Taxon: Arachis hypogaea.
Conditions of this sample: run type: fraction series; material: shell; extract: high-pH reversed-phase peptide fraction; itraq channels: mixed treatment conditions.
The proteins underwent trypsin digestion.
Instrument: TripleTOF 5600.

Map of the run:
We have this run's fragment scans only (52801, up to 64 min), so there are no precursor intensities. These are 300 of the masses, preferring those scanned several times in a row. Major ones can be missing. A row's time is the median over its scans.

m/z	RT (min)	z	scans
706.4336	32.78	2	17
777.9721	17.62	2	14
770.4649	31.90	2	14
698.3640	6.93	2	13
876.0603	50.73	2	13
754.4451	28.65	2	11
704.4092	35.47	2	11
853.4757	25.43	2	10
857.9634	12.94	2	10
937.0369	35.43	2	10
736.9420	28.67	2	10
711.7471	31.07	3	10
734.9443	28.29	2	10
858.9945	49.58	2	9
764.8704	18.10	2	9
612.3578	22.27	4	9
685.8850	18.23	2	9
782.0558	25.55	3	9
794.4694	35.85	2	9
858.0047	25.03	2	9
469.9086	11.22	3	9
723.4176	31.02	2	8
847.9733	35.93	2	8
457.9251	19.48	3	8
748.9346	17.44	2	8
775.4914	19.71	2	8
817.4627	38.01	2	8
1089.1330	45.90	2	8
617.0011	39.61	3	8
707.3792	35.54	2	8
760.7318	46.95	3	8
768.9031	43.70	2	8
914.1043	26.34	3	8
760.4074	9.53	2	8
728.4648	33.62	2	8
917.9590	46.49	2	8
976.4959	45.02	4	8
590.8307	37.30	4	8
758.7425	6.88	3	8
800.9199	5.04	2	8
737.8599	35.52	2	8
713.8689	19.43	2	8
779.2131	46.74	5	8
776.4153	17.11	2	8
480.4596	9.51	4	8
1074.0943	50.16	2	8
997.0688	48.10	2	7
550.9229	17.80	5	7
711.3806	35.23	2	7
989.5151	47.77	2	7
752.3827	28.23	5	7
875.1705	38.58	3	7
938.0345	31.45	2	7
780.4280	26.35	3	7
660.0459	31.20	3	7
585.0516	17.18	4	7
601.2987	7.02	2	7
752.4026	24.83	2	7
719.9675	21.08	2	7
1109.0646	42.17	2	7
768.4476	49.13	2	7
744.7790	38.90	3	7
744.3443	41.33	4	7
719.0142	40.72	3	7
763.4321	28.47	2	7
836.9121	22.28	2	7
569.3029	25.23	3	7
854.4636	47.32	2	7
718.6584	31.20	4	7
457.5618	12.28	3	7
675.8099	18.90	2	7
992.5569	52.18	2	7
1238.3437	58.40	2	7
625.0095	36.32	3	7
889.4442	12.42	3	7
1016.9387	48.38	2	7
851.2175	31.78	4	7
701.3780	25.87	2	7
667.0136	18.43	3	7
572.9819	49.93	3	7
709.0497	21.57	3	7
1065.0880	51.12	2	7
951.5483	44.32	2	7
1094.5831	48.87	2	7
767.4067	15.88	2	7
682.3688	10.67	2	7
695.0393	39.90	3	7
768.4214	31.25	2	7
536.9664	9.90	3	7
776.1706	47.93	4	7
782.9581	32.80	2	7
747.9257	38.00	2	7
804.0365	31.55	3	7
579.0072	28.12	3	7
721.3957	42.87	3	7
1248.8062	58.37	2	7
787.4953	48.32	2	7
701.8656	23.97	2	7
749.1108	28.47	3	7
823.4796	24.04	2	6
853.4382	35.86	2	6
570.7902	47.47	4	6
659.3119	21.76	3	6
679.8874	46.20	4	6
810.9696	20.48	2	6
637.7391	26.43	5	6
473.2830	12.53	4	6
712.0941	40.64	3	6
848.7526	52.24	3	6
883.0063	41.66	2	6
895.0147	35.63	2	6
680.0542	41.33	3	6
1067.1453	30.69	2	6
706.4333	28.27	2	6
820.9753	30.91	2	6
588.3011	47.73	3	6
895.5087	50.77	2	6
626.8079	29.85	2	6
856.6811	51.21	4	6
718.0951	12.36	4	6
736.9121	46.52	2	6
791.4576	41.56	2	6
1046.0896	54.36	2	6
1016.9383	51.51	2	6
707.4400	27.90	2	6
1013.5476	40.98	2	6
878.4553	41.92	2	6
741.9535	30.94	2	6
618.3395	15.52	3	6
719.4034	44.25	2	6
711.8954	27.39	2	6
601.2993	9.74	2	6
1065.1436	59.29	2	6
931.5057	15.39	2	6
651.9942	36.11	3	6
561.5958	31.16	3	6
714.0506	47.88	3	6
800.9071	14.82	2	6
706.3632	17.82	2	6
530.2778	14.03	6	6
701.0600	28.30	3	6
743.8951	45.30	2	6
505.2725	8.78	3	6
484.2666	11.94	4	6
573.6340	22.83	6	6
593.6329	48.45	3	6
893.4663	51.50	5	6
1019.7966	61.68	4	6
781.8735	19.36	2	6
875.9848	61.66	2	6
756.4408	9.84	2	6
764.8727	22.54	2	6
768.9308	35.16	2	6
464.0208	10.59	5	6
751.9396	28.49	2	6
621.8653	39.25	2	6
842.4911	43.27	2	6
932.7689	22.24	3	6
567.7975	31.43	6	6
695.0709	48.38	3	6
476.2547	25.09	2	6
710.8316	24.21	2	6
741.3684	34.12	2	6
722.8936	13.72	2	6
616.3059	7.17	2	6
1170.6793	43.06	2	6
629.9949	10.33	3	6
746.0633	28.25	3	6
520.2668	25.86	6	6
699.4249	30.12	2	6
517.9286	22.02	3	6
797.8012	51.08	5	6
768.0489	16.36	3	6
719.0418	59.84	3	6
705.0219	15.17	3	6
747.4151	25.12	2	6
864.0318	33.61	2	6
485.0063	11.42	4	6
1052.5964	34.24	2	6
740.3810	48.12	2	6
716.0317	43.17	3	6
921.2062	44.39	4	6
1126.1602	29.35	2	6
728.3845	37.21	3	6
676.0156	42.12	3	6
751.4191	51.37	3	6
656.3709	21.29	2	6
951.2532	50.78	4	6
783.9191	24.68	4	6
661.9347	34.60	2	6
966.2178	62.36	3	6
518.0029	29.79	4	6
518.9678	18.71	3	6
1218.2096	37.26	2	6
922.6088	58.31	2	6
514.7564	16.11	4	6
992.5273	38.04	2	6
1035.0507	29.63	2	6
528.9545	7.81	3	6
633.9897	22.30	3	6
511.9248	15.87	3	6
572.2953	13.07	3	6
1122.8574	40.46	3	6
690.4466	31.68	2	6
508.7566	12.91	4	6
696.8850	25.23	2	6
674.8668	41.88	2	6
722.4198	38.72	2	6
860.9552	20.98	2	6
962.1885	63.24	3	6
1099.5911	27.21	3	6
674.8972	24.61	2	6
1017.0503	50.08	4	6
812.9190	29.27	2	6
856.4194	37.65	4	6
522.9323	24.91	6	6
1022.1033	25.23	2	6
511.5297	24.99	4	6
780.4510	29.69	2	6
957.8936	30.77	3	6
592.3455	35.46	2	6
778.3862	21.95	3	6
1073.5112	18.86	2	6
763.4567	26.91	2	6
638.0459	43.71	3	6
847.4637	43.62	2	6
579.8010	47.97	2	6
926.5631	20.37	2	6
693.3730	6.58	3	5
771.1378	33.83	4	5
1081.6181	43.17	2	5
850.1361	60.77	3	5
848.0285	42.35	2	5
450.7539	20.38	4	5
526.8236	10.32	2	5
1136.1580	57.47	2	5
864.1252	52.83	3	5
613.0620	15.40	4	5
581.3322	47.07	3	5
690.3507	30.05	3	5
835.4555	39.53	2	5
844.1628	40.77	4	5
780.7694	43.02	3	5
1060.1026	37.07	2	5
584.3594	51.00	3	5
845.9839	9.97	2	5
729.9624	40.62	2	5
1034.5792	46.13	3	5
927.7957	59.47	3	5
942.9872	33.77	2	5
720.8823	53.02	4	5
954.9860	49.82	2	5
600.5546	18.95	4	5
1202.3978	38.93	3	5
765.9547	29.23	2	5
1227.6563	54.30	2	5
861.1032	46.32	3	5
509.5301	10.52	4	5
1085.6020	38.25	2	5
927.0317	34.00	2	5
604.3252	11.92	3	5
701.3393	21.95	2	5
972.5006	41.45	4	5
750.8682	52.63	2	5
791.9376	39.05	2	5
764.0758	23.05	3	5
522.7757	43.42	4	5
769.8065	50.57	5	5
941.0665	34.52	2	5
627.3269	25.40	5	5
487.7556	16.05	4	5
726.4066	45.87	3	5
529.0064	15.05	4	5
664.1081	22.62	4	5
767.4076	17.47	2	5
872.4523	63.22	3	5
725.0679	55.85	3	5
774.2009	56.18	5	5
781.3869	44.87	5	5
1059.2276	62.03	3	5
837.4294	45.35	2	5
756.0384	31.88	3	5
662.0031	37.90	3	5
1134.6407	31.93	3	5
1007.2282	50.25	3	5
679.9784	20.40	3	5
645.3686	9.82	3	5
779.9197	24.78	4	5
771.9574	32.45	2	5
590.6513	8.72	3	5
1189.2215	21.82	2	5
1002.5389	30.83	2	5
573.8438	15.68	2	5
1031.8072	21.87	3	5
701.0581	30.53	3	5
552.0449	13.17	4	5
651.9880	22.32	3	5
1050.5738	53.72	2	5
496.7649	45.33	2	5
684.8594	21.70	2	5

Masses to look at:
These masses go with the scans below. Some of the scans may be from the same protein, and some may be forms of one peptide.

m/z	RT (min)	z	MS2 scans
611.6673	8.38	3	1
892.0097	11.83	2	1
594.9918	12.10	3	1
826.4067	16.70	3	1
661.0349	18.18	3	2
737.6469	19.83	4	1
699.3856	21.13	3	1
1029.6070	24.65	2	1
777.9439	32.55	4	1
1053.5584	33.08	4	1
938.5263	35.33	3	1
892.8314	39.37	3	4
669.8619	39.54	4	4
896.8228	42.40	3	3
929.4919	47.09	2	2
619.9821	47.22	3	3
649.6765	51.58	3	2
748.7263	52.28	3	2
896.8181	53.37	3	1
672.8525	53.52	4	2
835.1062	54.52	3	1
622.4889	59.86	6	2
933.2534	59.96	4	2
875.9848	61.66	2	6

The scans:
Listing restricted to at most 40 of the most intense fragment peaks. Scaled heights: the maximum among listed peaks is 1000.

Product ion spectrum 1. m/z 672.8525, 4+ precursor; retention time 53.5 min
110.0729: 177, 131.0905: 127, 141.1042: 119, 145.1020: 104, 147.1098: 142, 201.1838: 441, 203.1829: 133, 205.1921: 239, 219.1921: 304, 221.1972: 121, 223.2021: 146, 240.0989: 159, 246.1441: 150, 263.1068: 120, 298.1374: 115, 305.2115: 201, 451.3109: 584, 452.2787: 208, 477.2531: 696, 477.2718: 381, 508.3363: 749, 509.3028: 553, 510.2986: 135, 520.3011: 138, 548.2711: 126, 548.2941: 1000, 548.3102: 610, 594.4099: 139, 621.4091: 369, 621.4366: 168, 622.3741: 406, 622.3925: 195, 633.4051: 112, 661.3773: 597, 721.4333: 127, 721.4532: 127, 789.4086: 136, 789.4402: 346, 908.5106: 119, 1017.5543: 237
Marked peaks: [(451.31, "y_1"), (508.34, "y_2"), (621.41, "y_3"), (477.25, "b_2"), (548.29, "b_3"), (661.38, "b_4"), (789.44, "b_5"), (520.30, "a_3"), (305.21, "whole tag")]
Call: (+304.21)-GDAIQQTSSVFDSLENALGK(+304.21)
Conf.: strong
Protein: glutathione transferase (Ahy_A02g008025, A0A445EE69)

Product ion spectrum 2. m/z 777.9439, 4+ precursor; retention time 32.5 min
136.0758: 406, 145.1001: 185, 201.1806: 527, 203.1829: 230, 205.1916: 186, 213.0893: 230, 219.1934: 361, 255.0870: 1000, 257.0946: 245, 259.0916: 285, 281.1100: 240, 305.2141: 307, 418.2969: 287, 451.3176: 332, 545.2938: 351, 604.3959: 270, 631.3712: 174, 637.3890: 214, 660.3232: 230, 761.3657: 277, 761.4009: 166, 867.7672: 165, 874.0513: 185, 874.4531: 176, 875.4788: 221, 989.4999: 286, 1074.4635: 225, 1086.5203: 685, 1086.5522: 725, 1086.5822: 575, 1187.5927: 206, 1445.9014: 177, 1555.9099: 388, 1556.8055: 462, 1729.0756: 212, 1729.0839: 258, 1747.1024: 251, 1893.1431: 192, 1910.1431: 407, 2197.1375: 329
Marked peaks: [(545.29, "y_4"), (660.32, "y_5"), (761.37, "y_6"), (874.45, "y_7"), (989.50, "y_8"), (1086.55, "y_9"), (1445.90, "b_4"), (1747.10, "b_7"), (874.05, "b_7²⁺"), (1910.14, "b_8"), (637.39, "b_8³⁺"), (1729.08, "b_7-H2O"), (1893.14, "b_8-NH3"), (136.08, "immonium Y"), (305.21, "whole tag")]
Call: (+304.21)-K(+304.21)K(+304.21)FETLSYLPDLTDEQLR
Conf.: very strong
Protein: Ribulose bisphosphate carboxylase small subunit (rbcS, A0A075M506)

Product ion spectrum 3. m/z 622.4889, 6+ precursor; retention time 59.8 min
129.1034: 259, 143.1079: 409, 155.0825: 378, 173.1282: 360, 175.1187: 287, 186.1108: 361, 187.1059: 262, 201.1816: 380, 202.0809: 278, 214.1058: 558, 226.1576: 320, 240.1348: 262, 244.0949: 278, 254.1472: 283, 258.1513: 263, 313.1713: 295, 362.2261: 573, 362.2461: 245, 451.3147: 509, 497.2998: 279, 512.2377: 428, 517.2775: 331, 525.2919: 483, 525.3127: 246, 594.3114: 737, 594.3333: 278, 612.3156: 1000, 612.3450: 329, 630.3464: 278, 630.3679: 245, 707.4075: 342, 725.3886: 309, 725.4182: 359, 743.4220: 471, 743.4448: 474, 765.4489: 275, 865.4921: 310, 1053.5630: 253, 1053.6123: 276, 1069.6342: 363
Marked peaks: [(451.31, "y_1"), (765.45, "y_4"), (525.29, "b_2"), (725.42, "b_4"), (594.31, "b_3-H2O"), (707.41, "b_4-H2O"), (497.30, "a_2"), (512.24, "int PGVEE")]
Call: (+304.21)-GYSIASLGVFPGVEELEAVVSNEDVVNAEK(+304.21)
Conf.: weak
Protein: Stress-response A/B barrel domain-containing protein (Ahy_A01g001696, A0A445EPH2), if the peptide is right

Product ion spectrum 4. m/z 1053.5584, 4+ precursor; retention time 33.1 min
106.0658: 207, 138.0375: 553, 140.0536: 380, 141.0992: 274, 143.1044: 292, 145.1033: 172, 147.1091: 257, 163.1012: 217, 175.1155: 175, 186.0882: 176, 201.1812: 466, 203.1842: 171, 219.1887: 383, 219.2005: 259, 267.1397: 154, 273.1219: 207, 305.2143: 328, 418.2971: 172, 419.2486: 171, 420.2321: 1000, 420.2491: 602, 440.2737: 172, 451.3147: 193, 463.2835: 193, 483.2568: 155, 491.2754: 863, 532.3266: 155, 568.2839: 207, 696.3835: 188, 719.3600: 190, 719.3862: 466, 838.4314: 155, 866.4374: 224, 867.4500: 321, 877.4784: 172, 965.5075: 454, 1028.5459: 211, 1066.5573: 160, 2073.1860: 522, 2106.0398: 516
Marked peaks: no assignments
Call: not identified

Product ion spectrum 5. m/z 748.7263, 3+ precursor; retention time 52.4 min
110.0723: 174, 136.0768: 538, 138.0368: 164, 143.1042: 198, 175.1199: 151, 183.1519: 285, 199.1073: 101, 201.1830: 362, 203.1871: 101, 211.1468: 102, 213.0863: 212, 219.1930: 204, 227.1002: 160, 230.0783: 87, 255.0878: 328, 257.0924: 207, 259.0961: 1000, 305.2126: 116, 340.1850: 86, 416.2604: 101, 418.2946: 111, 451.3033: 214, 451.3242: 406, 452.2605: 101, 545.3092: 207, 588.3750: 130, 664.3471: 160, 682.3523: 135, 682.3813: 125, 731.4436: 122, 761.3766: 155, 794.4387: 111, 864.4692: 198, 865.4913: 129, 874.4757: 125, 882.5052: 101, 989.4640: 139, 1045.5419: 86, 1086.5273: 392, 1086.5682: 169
Marked peaks: [(175.12, "y_1"), (416.26, "y_3"), (545.31, "y_4"), (761.38, "y_6"), (874.48, "y_7"), (1086.53, "y_9"), (682.38, "b_3"), (1045.54, "b_6"), (864.47, "b_5-H2O"), (136.08, "immonium Y"), (305.21, "whole tag")]
Call: (+304.21)-FETLSYLPDLTDEQLR
Conf.: very strong
Protein: Ribulose bisphosphate carboxylase small subunit (rbcS, A0A075M506)

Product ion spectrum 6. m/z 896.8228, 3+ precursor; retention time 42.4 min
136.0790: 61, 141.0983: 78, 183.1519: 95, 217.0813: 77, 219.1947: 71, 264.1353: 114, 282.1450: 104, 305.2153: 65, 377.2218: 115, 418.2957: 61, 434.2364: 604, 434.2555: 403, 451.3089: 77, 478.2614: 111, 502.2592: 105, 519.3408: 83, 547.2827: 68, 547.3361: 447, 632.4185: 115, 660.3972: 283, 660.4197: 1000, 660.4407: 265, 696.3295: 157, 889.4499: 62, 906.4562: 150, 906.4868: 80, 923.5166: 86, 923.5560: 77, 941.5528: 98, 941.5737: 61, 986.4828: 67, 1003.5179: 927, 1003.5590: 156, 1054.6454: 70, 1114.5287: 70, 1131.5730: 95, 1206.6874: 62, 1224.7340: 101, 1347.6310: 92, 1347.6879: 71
Marked peaks: [(377.22, "y_3"), (434.24, "y_4"), (696.33, "y_6"), (906.46, "y_8"), (1003.52, "y_9"), (502.26, "y_9²⁺"), (1131.57, "y_10"), (1347.63, "y_12"), (434.26, "b_1"), (547.34, "b_2"), (660.42, "b_3"), (941.55, "b_6"), (1054.65, "b_7"), (889.45, "y_8-NH3"), (986.48, "y_9-NH3"), (1114.53, "y_10-NH3"), (923.56, "b_6-H2O"), (1224.73, "b_9-H2O"), (519.34, "a_2"), (632.42, "a_3"), (217.08, "int SE"), (264.14, "int PPS-H2O"), (282.15, "int PPS")]
Call: (+304.21)-EILPPSLTSVSEQPPLFDGTTR
Conf.: very strong
Protein: glutathione transferase (Ahy_A02g008025, A0A445EE69)

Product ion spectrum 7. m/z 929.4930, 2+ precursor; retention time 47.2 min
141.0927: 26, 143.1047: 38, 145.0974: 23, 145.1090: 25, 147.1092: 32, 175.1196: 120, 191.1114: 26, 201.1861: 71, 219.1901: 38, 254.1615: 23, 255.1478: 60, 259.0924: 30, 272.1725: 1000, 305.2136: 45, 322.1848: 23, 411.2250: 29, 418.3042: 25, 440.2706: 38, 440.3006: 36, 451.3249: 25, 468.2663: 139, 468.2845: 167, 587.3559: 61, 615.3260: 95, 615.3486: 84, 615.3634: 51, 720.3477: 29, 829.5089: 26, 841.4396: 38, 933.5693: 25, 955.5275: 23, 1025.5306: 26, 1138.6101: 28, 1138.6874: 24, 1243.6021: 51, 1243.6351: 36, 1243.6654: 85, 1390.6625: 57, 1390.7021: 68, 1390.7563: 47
Marked peaks: [(175.12, "y_1"), (272.17, "y_2"), (1243.64, "y_11"), (1390.70, "y_12"), (615.35, "b_2"), (841.44, "b_4"), (254.16, "y_2-H2O"), (255.15, "y_2-NH3"), (587.36, "a_2"), (411.23, "int PELA"), (305.21, "whole tag")]
Call: (+304.21)-YFPELAIGFEDPR
Conf.: strong
Protein: PABS domain-containing protein (Ahy_A08g038052, A0A445BSI1)

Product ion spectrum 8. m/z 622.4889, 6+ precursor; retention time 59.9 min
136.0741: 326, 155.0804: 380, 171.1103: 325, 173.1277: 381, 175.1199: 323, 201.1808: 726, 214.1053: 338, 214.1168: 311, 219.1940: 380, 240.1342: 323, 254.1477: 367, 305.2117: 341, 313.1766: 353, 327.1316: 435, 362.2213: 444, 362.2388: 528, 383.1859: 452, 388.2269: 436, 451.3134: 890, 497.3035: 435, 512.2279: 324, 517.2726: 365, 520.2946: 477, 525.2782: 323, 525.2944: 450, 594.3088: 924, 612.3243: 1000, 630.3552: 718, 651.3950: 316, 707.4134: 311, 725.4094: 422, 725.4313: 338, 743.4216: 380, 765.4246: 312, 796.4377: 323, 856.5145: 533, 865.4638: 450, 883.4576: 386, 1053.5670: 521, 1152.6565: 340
Marked peaks: [(451.31, "y_1"), (651.40, "y_3"), (765.42, "y_4"), (362.24, "b_1"), (525.29, "b_2"), (612.32, "b_3"), (725.41, "b_4"), (796.44, "b_5"), (1053.57, "b_8"), (1152.66, "b_9"), (594.31, "b_3-H2O"), (707.41, "b_4-H2O"), (865.46, "b_6-H2O"), (497.30, "a_2"), (254.15, "int PGV"), (136.07, "immonium Y"), (305.21, "whole tag")]
Call: (+304.21)-GYSIASLGVFPGVEELEAVVSNEDVVNAEK(+304.21)
Conf.: strong
Protein: Stress-response A/B barrel domain-containing protein (Ahy_A01g001696, A0A445EPH2)

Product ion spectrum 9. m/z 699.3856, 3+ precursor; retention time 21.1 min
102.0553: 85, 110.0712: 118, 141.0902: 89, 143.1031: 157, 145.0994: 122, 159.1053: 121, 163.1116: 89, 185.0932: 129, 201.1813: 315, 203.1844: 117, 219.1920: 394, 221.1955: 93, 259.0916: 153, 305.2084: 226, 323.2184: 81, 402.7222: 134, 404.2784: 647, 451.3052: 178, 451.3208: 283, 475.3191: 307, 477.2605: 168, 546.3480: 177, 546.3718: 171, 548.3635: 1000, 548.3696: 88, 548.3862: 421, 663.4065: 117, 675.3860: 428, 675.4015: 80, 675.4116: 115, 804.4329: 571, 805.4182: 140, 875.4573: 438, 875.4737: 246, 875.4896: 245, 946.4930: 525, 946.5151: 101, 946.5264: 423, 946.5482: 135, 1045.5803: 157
Marked peaks: [(451.32, "y_1"), (548.37, "y_2"), (663.41, "y_3"), (404.28, "b_1"), (475.32, "b_2"), (546.35, "b_3"), (675.40, "b_4"), (804.43, "b_5"), (875.47, "b_6"), (946.52, "b_7"), (1045.58, "b_8"), (102.06, "immonium E")]
Call: (+304.21)-VAAEEAAVTTSVDPK(+304.21)
Conf.: very strong
Protein: Small ribosomal subunit protein cS22 (Ahy_A08g040312, A0A445BZI1)

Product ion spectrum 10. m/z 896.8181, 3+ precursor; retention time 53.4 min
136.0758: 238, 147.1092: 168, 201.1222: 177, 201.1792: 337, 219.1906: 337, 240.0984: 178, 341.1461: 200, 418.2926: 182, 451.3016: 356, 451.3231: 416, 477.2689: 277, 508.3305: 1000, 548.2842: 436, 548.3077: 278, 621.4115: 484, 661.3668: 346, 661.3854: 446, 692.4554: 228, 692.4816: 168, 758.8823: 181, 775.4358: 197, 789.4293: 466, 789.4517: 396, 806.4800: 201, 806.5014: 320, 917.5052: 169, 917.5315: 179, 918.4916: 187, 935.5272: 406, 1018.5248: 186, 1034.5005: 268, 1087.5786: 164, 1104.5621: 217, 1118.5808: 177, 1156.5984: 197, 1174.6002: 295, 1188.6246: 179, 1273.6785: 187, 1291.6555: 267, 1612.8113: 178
Same neutral mass as scan 1, in a different charge state and at about the same time. The peaks in common include that scan's b_3, b_4, b_5, y_2 and y_3.
Marked peaks: [(451.32, "y_1"), (508.33, "y_2"), (621.41, "y_3"), (692.46, "y_4"), (806.50, "y_5"), (477.27, "b_2"), (548.31, "b_3"), (661.39, "b_4"), (789.45, "b_5"), (917.51, "b_6"), (1291.66, "b_10"), (917.53, "y_6-H2O"), (1087.58, "b_8-H2O"), (1174.60, "b_9-H2O"), (1273.68, "b_10-H2O"), (201.12, "int SL")]
Call: (+304.21)-GDAIQQTSSVFDSLENALGK(+304.21)
Conf.: very strong
Protein: glutathione transferase (Ahy_A02g008025, A0A445EE69)

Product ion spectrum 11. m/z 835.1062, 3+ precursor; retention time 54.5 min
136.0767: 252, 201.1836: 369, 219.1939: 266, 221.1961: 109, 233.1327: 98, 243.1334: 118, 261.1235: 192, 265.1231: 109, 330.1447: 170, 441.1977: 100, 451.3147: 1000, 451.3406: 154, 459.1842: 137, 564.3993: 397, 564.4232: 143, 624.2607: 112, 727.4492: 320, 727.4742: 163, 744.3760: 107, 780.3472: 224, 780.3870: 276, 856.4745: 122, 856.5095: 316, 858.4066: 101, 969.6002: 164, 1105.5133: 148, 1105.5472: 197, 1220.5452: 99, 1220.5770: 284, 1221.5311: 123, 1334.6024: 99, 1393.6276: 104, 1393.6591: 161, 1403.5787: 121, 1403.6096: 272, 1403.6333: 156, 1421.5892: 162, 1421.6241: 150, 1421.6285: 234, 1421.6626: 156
Marked peaks: [(451.31, "y_1"), (564.40, "y_2"), (727.47, "y_3"), (856.51, "y_4"), (969.60, "y_5"), (261.12, "b_2"), (624.26, "b_5"), (1105.55, "b_9"), (1220.55, "b_10"), (1334.60, "b_11"), (1421.63, "b_12"), (330.14, "b_3-H2O"), (459.18, "b_4-H2O"), (1403.63, "b_12-H2O"), (233.13, "a_2"), (243.13, "int IE"), (441.20, "int PLDD"), (136.08, "immonium Y")]
Call: (+42.01)-AFSEFRPLDDNSLIEYIK(+304.21)
Conf.: very strong
Protein: S-methyl-5-thioribose kinase (Ahy_B09g099973, A0A444XWE9)

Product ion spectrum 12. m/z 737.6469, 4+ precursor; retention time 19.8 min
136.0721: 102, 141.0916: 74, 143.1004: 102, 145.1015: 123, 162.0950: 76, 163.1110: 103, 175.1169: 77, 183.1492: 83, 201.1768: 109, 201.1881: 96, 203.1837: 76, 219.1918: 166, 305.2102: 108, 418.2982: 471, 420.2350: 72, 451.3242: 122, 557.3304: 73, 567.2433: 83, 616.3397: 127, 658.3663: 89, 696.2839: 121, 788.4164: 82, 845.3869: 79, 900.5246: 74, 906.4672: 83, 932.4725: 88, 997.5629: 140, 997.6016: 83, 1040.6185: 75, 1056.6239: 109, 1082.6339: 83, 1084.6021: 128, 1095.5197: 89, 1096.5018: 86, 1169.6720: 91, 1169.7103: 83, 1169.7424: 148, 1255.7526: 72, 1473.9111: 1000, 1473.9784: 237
Marked peaks: [(175.12, "y_1"), (557.33, "y_5"), (900.52, "y_8"), (997.56, "y_9"), (1084.60, "y_10"), (1082.63, "b_4"), (305.21, "whole tag")]
Call: (+304.21)-K(+304.21)ANC(+57.02)PSAGGNANLSPLETLTPAR
Conf.: strong
Protein: Peroxidase (Ahy_A08g039956, A0A445BYE3)

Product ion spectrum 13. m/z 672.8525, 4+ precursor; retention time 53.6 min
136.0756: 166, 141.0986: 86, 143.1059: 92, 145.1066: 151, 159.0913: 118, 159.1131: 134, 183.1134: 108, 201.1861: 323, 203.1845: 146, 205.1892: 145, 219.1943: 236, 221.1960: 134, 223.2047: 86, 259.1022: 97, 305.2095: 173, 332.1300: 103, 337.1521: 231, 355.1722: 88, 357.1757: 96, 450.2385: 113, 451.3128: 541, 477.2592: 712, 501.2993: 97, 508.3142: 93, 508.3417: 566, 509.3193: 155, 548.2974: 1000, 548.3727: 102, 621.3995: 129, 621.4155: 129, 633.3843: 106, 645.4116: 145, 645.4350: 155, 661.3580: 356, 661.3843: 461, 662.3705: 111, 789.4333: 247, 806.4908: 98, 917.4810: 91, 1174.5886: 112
The same precursor as scan 1 and at about the same time. Shared peaks include that scan's b_2, b_3, b_4, b_5, y_1, y_2 and y_3.
Marked peaks: [(451.31, "y_1"), (508.34, "y_2"), (621.42, "y_3"), (806.49, "y_5"), (477.26, "b_2"), (548.30, "b_3"), (661.38, "b_4"), (789.43, "b_5"), (917.48, "b_6"), (1174.59, "b_9-H2O"), (633.38, "a_4"), (357.18, "int LEN"), (305.21, "whole tag")]
Call: (+304.21)-GDAIQQTSSVFDSLENALGK(+304.21)
Conf.: strong
Protein: glutathione transferase (Ahy_A02g008025, A0A445EE69)

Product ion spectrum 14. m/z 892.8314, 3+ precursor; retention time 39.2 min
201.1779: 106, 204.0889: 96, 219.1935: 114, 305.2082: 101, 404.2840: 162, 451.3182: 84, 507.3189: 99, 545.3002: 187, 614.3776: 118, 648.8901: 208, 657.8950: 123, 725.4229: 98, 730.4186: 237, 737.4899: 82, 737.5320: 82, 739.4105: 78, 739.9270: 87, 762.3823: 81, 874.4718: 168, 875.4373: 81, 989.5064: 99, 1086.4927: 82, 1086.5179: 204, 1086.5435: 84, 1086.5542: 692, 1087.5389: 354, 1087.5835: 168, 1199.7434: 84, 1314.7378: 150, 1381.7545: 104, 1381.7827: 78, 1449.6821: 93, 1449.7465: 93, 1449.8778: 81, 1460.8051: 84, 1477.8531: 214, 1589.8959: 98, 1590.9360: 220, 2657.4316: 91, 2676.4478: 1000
Relative to scan 2, this peptide measures about 432.27 Da lighter. Recurring here: that scan's y_4, y_7, y_8 and y_9. Shifted by that mass: that scan's b_8 to 1477.85 (b_7 here).
Marked peaks: [(545.30, "y_4"), (874.47, "y_7"), (989.51, "y_8"), (1086.54, "y_9"), (1449.75, "y_12"), (507.32, "b_3²⁺"), (614.38, "b_5²⁺"), (657.90, "b_6²⁺"), (1477.85, "b_7"), (1590.94, "b_8"), (648.89, "b_6-H2O²⁺"), (1460.81, "b_7-NH3"), (730.42, "b_7-H2O²⁺")]
Call: (+304.21)-K(+304.21)FETLSYLPDLTDEQLR
Conf.: very strong
Protein: Ribulose bisphosphate carboxylase small subunit (rbcS, A0A075M506)

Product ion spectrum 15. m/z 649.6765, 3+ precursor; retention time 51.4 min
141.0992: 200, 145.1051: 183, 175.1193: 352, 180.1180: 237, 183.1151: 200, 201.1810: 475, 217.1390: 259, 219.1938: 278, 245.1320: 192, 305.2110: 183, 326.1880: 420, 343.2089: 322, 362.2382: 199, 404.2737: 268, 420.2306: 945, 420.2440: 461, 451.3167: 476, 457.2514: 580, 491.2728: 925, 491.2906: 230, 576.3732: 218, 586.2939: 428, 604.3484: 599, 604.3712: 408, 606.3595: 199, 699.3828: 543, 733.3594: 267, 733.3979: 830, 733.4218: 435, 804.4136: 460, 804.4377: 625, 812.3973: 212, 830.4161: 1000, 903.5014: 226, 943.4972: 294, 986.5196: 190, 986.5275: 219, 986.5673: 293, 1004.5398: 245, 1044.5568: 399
Marked peaks: [(175.12, "y_1"), (343.21, "y_3"), (457.25, "y_4"), (586.29, "y_5"), (699.38, "y_6"), (830.42, "y_7"), (943.50, "y_8"), (1044.56, "y_9"), (420.24, "b_1"), (491.27, "b_2"), (604.37, "b_3"), (733.40, "b_4"), (804.44, "b_5"), (903.50, "b_6"), (1004.54, "b_7"), (326.19, "y_3-NH3"), (812.40, "y_7-H2O"), (986.53, "b_7-H2O"), (576.37, "a_3"), (217.14, "int LM-CO"), (245.13, "int LM"), (305.21, "whole tag")]
Call: (+304.21)-DAIEAVTLMIENPAR
Conf.: very strong
Protein: UDP-glucuronate decarboxylase (Ahy_A03g016988, A0A445E4X9)

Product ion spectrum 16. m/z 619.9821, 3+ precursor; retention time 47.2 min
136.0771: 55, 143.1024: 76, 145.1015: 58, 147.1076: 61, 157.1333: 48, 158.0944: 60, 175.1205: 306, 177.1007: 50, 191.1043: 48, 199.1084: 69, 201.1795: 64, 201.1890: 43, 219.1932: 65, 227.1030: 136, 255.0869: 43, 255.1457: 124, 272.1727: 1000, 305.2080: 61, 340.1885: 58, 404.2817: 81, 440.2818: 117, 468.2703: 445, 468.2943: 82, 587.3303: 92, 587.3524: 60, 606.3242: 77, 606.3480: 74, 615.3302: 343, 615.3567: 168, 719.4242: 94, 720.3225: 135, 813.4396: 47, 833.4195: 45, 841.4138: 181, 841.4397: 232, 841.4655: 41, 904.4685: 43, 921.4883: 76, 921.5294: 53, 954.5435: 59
The same neutral mass as scan 7, at another charge and at about the same time. Recurring here: scan 7's b_4, y_1 and y_2.
Marked peaks: [(175.12, "y_1"), (272.17, "y_2"), (720.32, "y_6"), (833.42, "y_7"), (904.47, "y_8"), (468.27, "b_1"), (841.44, "b_4"), (158.09, "y_1-NH3"), (255.15, "y_2-NH3"), (440.28, "a_1"), (587.35, "a_2"), (199.11, "int PE-CO"), (227.10, "int PE"), (340.19, "int PEL"), (136.08, "immonium Y")]
Call: (+304.21)-YFPELAIGFEDPR
Conf.: very strong
Protein: PABS domain-containing protein (Ahy_A08g038052, A0A445BSI1)

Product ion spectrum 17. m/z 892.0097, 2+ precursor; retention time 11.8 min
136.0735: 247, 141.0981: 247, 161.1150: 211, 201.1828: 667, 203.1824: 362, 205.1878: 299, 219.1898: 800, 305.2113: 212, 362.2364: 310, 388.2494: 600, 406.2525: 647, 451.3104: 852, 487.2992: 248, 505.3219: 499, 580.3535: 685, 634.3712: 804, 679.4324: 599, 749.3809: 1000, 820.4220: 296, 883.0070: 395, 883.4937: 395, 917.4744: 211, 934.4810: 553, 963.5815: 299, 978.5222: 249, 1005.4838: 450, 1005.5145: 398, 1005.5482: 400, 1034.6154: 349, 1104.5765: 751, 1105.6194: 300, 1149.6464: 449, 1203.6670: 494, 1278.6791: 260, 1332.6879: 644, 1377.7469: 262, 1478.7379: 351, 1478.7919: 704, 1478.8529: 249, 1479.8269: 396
Marked peaks: [(451.31, "y_1"), (580.35, "y_2"), (679.43, "y_3"), (963.58, "y_6"), (1034.62, "y_7"), (1149.65, "y_8"), (1278.68, "y_9"), (1377.75, "y_10"), (406.25, "b_1"), (505.32, "b_2"), (634.37, "b_3"), (820.42, "b_5"), (934.48, "b_6"), (1005.51, "b_7"), (1104.58, "b_8"), (1203.67, "b_9"), (1332.69, "b_10"), (883.01, "precursor-H2O²⁺"), (883.49, "precursor-NH3²⁺"), (305.21, "whole tag")]
Call: (+304.21)-TVEDANAVVEK(+304.21)
Conf.: very strong
Protein: Small ribosomal subunit protein cS22 (Ahy_A08g040312, A0A445BZI1)

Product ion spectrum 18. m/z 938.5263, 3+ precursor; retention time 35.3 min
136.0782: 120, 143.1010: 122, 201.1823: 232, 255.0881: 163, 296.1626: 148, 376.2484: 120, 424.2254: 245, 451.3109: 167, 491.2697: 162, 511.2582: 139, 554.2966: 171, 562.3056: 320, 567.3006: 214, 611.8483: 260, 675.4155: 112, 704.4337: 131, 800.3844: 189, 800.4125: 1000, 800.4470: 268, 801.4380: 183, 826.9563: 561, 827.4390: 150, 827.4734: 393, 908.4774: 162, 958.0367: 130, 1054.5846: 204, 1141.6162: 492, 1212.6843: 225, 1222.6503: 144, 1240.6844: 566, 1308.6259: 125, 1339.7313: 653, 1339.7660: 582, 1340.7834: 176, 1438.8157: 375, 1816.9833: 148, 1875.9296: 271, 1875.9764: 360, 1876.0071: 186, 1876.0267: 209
Marked peaks: [(800.41, "y_8"), (675.42, "b_3"), (1054.58, "b_6"), (1141.62, "b_7"), (1240.68, "b_8"), (1339.77, "b_9"), (1438.82, "b_10"), (826.96, "b_12²⁺"), (908.48, "b_13²⁺"), (958.04, "b_14²⁺"), (562.31, "b_7-H2O²⁺"), (1222.65, "b_8-H2O"), (611.85, "b_8-H2O²⁺"), (1212.68, "a_8"), (136.08, "immonium Y")]
Call: (+304.21)-VRDHIESVVVVDYVVPPTQSASL
Conf.: strong
Protein: Stress-response A/B barrel domain-containing protein (Ahy_A01g001696, A0A445EPH2)

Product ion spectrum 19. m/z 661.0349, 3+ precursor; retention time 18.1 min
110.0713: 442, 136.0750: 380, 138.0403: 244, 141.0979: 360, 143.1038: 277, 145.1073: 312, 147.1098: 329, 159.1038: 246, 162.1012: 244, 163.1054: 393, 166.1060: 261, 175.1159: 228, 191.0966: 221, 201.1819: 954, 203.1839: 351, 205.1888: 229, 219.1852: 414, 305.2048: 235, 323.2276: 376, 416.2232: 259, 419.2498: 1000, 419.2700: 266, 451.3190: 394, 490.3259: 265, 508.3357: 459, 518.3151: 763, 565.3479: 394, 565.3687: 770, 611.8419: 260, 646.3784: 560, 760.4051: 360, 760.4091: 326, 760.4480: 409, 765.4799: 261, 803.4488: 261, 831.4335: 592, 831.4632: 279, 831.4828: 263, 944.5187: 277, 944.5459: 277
Marked peaks: [(451.32, "y_1"), (508.34, "y_2"), (565.37, "y_3"), (765.48, "y_5"), (419.25, "b_1"), (518.32, "b_2"), (646.38, "b_3"), (831.46, "b_5"), (944.55, "b_6"), (490.33, "a_2")]
Call: (+304.21)-NVQNALNSASLGGK(+304.21)
Conf.: very strong
Protein: glucan endo-1,3-beta-D-glucosidase (Ahy_A07g036300, A0A445CFT6)

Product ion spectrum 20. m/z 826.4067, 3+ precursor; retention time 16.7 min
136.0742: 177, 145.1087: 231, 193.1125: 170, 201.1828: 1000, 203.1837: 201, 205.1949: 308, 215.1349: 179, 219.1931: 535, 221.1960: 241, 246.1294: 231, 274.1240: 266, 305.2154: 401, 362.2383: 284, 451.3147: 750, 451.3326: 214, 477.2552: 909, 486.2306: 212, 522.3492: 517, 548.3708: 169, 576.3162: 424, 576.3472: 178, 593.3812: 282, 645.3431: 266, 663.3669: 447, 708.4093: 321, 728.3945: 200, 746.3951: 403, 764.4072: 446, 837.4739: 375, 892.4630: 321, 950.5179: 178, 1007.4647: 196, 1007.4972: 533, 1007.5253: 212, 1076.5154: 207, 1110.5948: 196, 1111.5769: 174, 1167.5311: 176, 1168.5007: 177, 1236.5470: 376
Marked peaks: [(451.31, "y_1"), (522.35, "y_2"), (593.38, "y_3"), (708.41, "y_4"), (837.47, "y_5"), (1110.59, "y_7"), (362.24, "b_1"), (477.26, "b_2"), (663.37, "b_4"), (764.41, "b_5"), (892.46, "b_6"), (1007.50, "b_7"), (1167.53, "b_8"), (645.34, "b_4-H2O"), (746.40, "b_5-H2O"), (1236.55, "b_9-H2O")]
Call: (+304.21)-GDVSTQDC(+57.02)SIC(+57.02)IEDAAK(+304.21)
Conf.: very strong
Protein: Gnk2-homologous domain-containing protein (Ahy_B04g072608, A0A444ZNB6)

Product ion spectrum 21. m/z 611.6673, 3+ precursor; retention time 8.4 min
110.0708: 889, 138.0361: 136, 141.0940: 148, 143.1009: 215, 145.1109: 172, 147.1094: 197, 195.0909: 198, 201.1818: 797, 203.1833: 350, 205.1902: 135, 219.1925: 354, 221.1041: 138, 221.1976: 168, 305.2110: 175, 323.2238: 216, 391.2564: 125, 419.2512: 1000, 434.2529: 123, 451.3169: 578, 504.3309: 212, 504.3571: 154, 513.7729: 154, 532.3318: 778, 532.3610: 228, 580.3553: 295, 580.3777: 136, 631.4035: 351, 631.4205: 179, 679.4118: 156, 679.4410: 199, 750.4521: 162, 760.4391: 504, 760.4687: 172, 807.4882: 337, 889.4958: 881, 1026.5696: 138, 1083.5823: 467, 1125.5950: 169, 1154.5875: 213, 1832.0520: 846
Marked peaks: [(451.32, "y_1"), (580.36, "y_2"), (679.44, "y_3"), (750.45, "y_4"), (807.49, "y_5"), (419.25, "b_1"), (532.33, "b_2"), (631.40, "b_3"), (760.44, "b_4"), (889.50, "b_5"), (1026.57, "b_6"), (513.77, "b_6²⁺"), (1083.58, "b_7"), (1154.59, "b_8"), (391.26, "a_1"), (110.07, "immonium H"), (305.21, "whole tag")]
Call: (+304.21)-NIVEEHGAVEK(+304.21)
Conf.: very strong
Protein: Small ribosomal subunit protein cS22 (Ahy_A08g040312, A0A445BZI1)

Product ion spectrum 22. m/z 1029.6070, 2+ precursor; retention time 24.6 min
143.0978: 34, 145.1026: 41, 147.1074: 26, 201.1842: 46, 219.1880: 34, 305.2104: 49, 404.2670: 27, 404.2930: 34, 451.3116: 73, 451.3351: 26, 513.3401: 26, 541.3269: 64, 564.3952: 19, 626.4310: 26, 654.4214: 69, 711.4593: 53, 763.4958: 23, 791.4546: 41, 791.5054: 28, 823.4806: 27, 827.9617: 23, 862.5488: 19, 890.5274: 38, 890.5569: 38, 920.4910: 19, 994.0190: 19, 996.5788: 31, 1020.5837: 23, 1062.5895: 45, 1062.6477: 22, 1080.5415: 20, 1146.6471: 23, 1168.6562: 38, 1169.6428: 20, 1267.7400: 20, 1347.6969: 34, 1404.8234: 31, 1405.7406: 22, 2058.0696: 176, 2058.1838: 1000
Marked peaks: [(451.31, "y_1"), (564.40, "y_2"), (711.46, "y_3"), (1168.66, "y_8"), (1267.74, "y_9"), (827.96, "y_12²⁺"), (654.42, "b_3"), (890.56, "b_5"), (1062.59, "b_7"), (513.34, "a_2"), (626.43, "a_3"), (862.55, "a_5"), (1020.58, "precursor-H2O²⁺"), (2058.18, "precursor"), (305.21, "whole tag")]
Call: (+304.21)-VHLHVGDAVDFLK(+304.21)
Conf.: very strong
Protein: PABS domain-containing protein (Ahy_A08g038052, A0A445BSI1)

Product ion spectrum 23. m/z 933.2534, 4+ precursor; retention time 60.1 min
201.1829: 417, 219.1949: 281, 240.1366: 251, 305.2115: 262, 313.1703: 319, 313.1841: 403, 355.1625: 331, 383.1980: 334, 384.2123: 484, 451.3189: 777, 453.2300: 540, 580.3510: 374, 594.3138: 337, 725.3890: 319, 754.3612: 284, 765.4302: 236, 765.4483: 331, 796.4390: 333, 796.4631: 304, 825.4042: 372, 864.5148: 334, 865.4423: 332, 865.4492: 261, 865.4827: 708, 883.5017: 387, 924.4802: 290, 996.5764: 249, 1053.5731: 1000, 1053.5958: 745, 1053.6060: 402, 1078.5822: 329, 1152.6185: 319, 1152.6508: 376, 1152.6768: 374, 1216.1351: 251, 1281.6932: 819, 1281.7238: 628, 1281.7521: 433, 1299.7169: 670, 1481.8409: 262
Same neutral mass as scan 8, in a different charge state and at about the same time. Recurring here: that scan's b_5, b_9 and y_1.
Marked peaks: [(451.32, "y_1"), (580.35, "y_2"), (765.45, "y_4"), (864.51, "y_5"), (1216.14, "y_20²⁺"), (796.44, "b_5"), (996.58, "b_7"), (1053.60, "b_8"), (1152.65, "b_9"), (1299.72, "b_10"), (594.31, "b_3-H2O"), (865.48, "b_6-H2O"), (1281.72, "b_10-H2O"), (305.21, "whole tag")]
Call: (+304.21)-GYSIASLGVFPGVEELEAVVSNEDVVNAEK(+304.21)
Conf.: strong
Protein: Stress-response A/B barrel domain-containing protein (Ahy_A01g001696, A0A445EPH2)

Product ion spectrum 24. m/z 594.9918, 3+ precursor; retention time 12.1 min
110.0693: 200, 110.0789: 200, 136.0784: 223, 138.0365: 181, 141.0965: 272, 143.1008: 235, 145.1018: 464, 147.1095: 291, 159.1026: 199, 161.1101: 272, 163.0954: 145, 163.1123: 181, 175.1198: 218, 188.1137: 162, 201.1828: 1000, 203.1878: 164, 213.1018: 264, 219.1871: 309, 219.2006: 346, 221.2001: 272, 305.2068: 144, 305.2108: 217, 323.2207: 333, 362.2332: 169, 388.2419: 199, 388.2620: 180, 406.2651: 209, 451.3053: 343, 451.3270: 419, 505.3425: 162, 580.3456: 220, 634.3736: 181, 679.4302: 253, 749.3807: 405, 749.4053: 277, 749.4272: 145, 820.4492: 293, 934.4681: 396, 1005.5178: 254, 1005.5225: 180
The same neutral mass as scan 17, at another charge and at about the same time. Shared peaks include scan 17's b_3, b_6, b_7 and y_3.
Marked peaks: [(451.33, "y_1"), (679.43, "y_3"), (406.27, "b_1"), (634.37, "b_3"), (749.41, "b_4"), (820.45, "b_5"), (934.47, "b_6"), (1005.52, "b_7")]
Call: (+304.21)-TVEDANAVVEK(+304.21)
Conf.: very strong
Protein: Small ribosomal subunit protein cS22 (Ahy_A08g040312, A0A445BZI1)

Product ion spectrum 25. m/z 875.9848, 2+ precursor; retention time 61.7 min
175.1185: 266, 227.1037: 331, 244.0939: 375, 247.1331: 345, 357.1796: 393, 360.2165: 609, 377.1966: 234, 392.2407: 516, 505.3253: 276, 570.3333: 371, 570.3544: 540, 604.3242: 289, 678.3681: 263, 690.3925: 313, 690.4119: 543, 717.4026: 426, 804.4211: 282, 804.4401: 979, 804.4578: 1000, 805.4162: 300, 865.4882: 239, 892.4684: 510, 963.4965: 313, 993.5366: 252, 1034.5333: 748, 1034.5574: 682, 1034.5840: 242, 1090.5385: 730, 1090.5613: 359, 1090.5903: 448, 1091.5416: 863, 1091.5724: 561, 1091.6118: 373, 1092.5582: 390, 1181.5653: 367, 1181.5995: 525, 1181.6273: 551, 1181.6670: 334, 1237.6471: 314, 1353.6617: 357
Marked peaks: [(175.12, "y_1"), (1034.53, "y_8"), (392.24, "b_1"), (604.32, "b_3"), (717.40, "b_4"), (1091.61, "b_7")]
Call: (+304.21)-SDPLQVFNHPHR
Conf.: very weak
Other contenders: (+304.21)-ASRFYYVSQIGR [very weak]
Protein: Mitochondrial outer membrane protein porin (Ahy_B05g079689, A0A444ZAL2), if the peptide is right

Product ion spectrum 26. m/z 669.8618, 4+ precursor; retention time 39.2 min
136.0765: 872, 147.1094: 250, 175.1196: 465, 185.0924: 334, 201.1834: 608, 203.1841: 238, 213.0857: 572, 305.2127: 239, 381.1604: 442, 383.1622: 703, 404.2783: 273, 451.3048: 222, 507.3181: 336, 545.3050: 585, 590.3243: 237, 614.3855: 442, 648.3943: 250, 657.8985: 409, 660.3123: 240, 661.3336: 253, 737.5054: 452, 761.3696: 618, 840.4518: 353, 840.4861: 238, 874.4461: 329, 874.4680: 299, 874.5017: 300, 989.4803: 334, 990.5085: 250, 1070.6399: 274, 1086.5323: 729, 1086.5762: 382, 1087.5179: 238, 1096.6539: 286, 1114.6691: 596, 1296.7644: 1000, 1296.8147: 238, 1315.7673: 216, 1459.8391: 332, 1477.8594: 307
The same neutral mass as scan 14, at another charge and at about the same time. The peaks in common include that scan's b_3²⁺, b_5²⁺, b_6²⁺, b_7, y_4, y_7 and y_9.
Marked peaks: [(175.12, "y_1"), (545.31, "y_4"), (761.37, "y_6"), (874.47, "y_7"), (989.48, "y_8"), (1086.53, "y_9"), (737.51, "b_1"), (507.32, "b_3²⁺"), (1114.67, "b_4"), (614.39, "b_5²⁺"), (657.90, "b_6²⁺"), (1477.86, "b_7"), (1096.65, "b_4-H2O"), (1296.76, "b_6-H2O"), (1459.84, "b_7-H2O"), (185.09, "int PD-CO"), (213.09, "int PD"), (136.08, "immonium Y"), (305.21, "whole tag")]
Call: (+304.21)-K(+304.21)FETLSYLPDLTDEQLR
Conf.: very strong
Protein: Ribulose bisphosphate carboxylase small subunit (rbcS, A0A075M506)

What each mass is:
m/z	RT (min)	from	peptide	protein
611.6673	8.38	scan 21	(+304.21)-NIVEEHGAVEK(+304.21)	Small ribosomal subunit protein cS22 (A0A445BZI1)
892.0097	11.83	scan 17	(+304.21)-TVEDANAVVEK(+304.21)	Small ribosomal subunit protein cS22 (A0A445BZI1)
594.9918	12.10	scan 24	(+304.21)-TVEDANAVVEK(+304.21)	Small ribosomal subunit protein cS22 (A0A445BZI1)
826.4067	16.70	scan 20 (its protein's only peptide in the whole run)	(+304.21)-GDVSTQDC(+57.02)SIC(+57.02)IEDAAK(+304.21)	Gnk2-homologous domain-containing protein (A0A444ZNB6) (rests on one peptide)
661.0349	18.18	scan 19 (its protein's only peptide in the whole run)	(+304.21)-NVQNALNSASLGGK(+304.21)	glucan endo-1,3-beta-D-glucosidase (A0A445CFT6) (rests on one peptide)
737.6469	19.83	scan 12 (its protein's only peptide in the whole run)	(+304.21)-K(+304.21)ANC(+57.02)PSAGGNANLSPLETLTPAR	Peroxidase (A0A445BYE3) (rests on one peptide)
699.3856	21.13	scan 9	(+304.21)-VAAEEAAVTTSVDPK(+304.21)	Small ribosomal subunit protein cS22 (A0A445BZI1)
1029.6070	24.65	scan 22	(+304.21)-VHLHVGDAVDFLK(+304.21)	PABS domain-containing protein (A0A445BSI1)
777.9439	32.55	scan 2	(+304.21)-K(+304.21)K(+304.21)FETLSYLPDLTDEQLR	rbcS
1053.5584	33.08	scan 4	no label	-
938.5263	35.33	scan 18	(+304.21)-VRDHIESVVVVDYVVPPTQSASL	Stress-response A/B barrel domain-containing protein (A0A445EPH2)
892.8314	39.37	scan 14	(+304.21)-K(+304.21)FETLSYLPDLTDEQLR	rbcS
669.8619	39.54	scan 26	(+304.21)-K(+304.21)FETLSYLPDLTDEQLR	rbcS
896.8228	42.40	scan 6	(+304.21)-EILPPSLTSVSEQPPLFDGTTR	glutathione transferase (A0A445EE69)
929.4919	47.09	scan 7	(+304.21)-YFPELAIGFEDPR	PABS domain-containing protein (A0A445BSI1)
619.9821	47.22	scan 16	(+304.21)-YFPELAIGFEDPR	PABS domain-containing protein (A0A445BSI1)
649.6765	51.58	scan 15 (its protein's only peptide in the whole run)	(+304.21)-DAIEAVTLMIENPAR	UDP-glucuronate decarboxylase (A0A445E4X9) (rests on one peptide)
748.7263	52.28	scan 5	(+304.21)-FETLSYLPDLTDEQLR	rbcS
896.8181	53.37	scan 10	(+304.21)-GDAIQQTSSVFDSLENALGK(+304.21)	glutathione transferase (A0A445EE69)
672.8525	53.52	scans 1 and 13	(+304.21)-GDAIQQTSSVFDSLENALGK(+304.21)	glutathione transferase (A0A445EE69)
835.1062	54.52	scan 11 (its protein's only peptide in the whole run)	(+42.01)-AFSEFRPLDDNSLIEYIK(+304.21)	S-methyl-5-thioribose kinase (A0A444XWE9) (rests on one peptide)
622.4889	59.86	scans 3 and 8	(+304.21)-GYSIASLGVFPGVEELEAVVSNEDVVNAEK(+304.21)	Stress-response A/B barrel domain-containing protein (A0A445EPH2)
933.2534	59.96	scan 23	(+304.21)-GYSIASLGVFPGVEELEAVVSNEDVVNAEK(+304.21)	Stress-response A/B barrel domain-containing protein (A0A445EPH2)
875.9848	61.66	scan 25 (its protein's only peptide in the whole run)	(+304.21)-SDPLQVFNHPHR (only a guess)	Mitochondrial outer membrane protein porin (A0A444ZAL2), if the peptide is right (rests on one peptide)

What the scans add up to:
- Scans 1, 6, 10 and 13: 2 peptides of glutathione transferase (Ahy_A02g008025, A0A445EE69). These scans cover residues 8-29 and 139-158 of its 237 residues.
- Scans 2, 5, 14 and 26: 3 peptides of Ribulose bisphosphate carboxylase small subunit (rbcS, A0A075M506). These scans cover residues 61-78 of its 160 residues.
- Scans 7, 16 and 22: 2 peptides of PABS domain-containing protein (Ahy_A08g038052, A0A445BSI1). These scans cover residues 185-210 of its 362 residues.
- Scans 8, 18 and 23: 2 peptides of Stress-response A/B barrel domain-containing protein (Ahy_A01g001696, A0A445EPH2). These scans cover residues 213-242 and 245-267 of its 267 residues. Scan 3 may belong here too.
- Scans 9, 17, 21 and 24: 3 peptides of Small ribosomal subunit protein cS22 (Ahy_A08g040312, A0A445BZI1). These scans cover residues 54-68, 91-101 and 123-133 of its 1872 residues.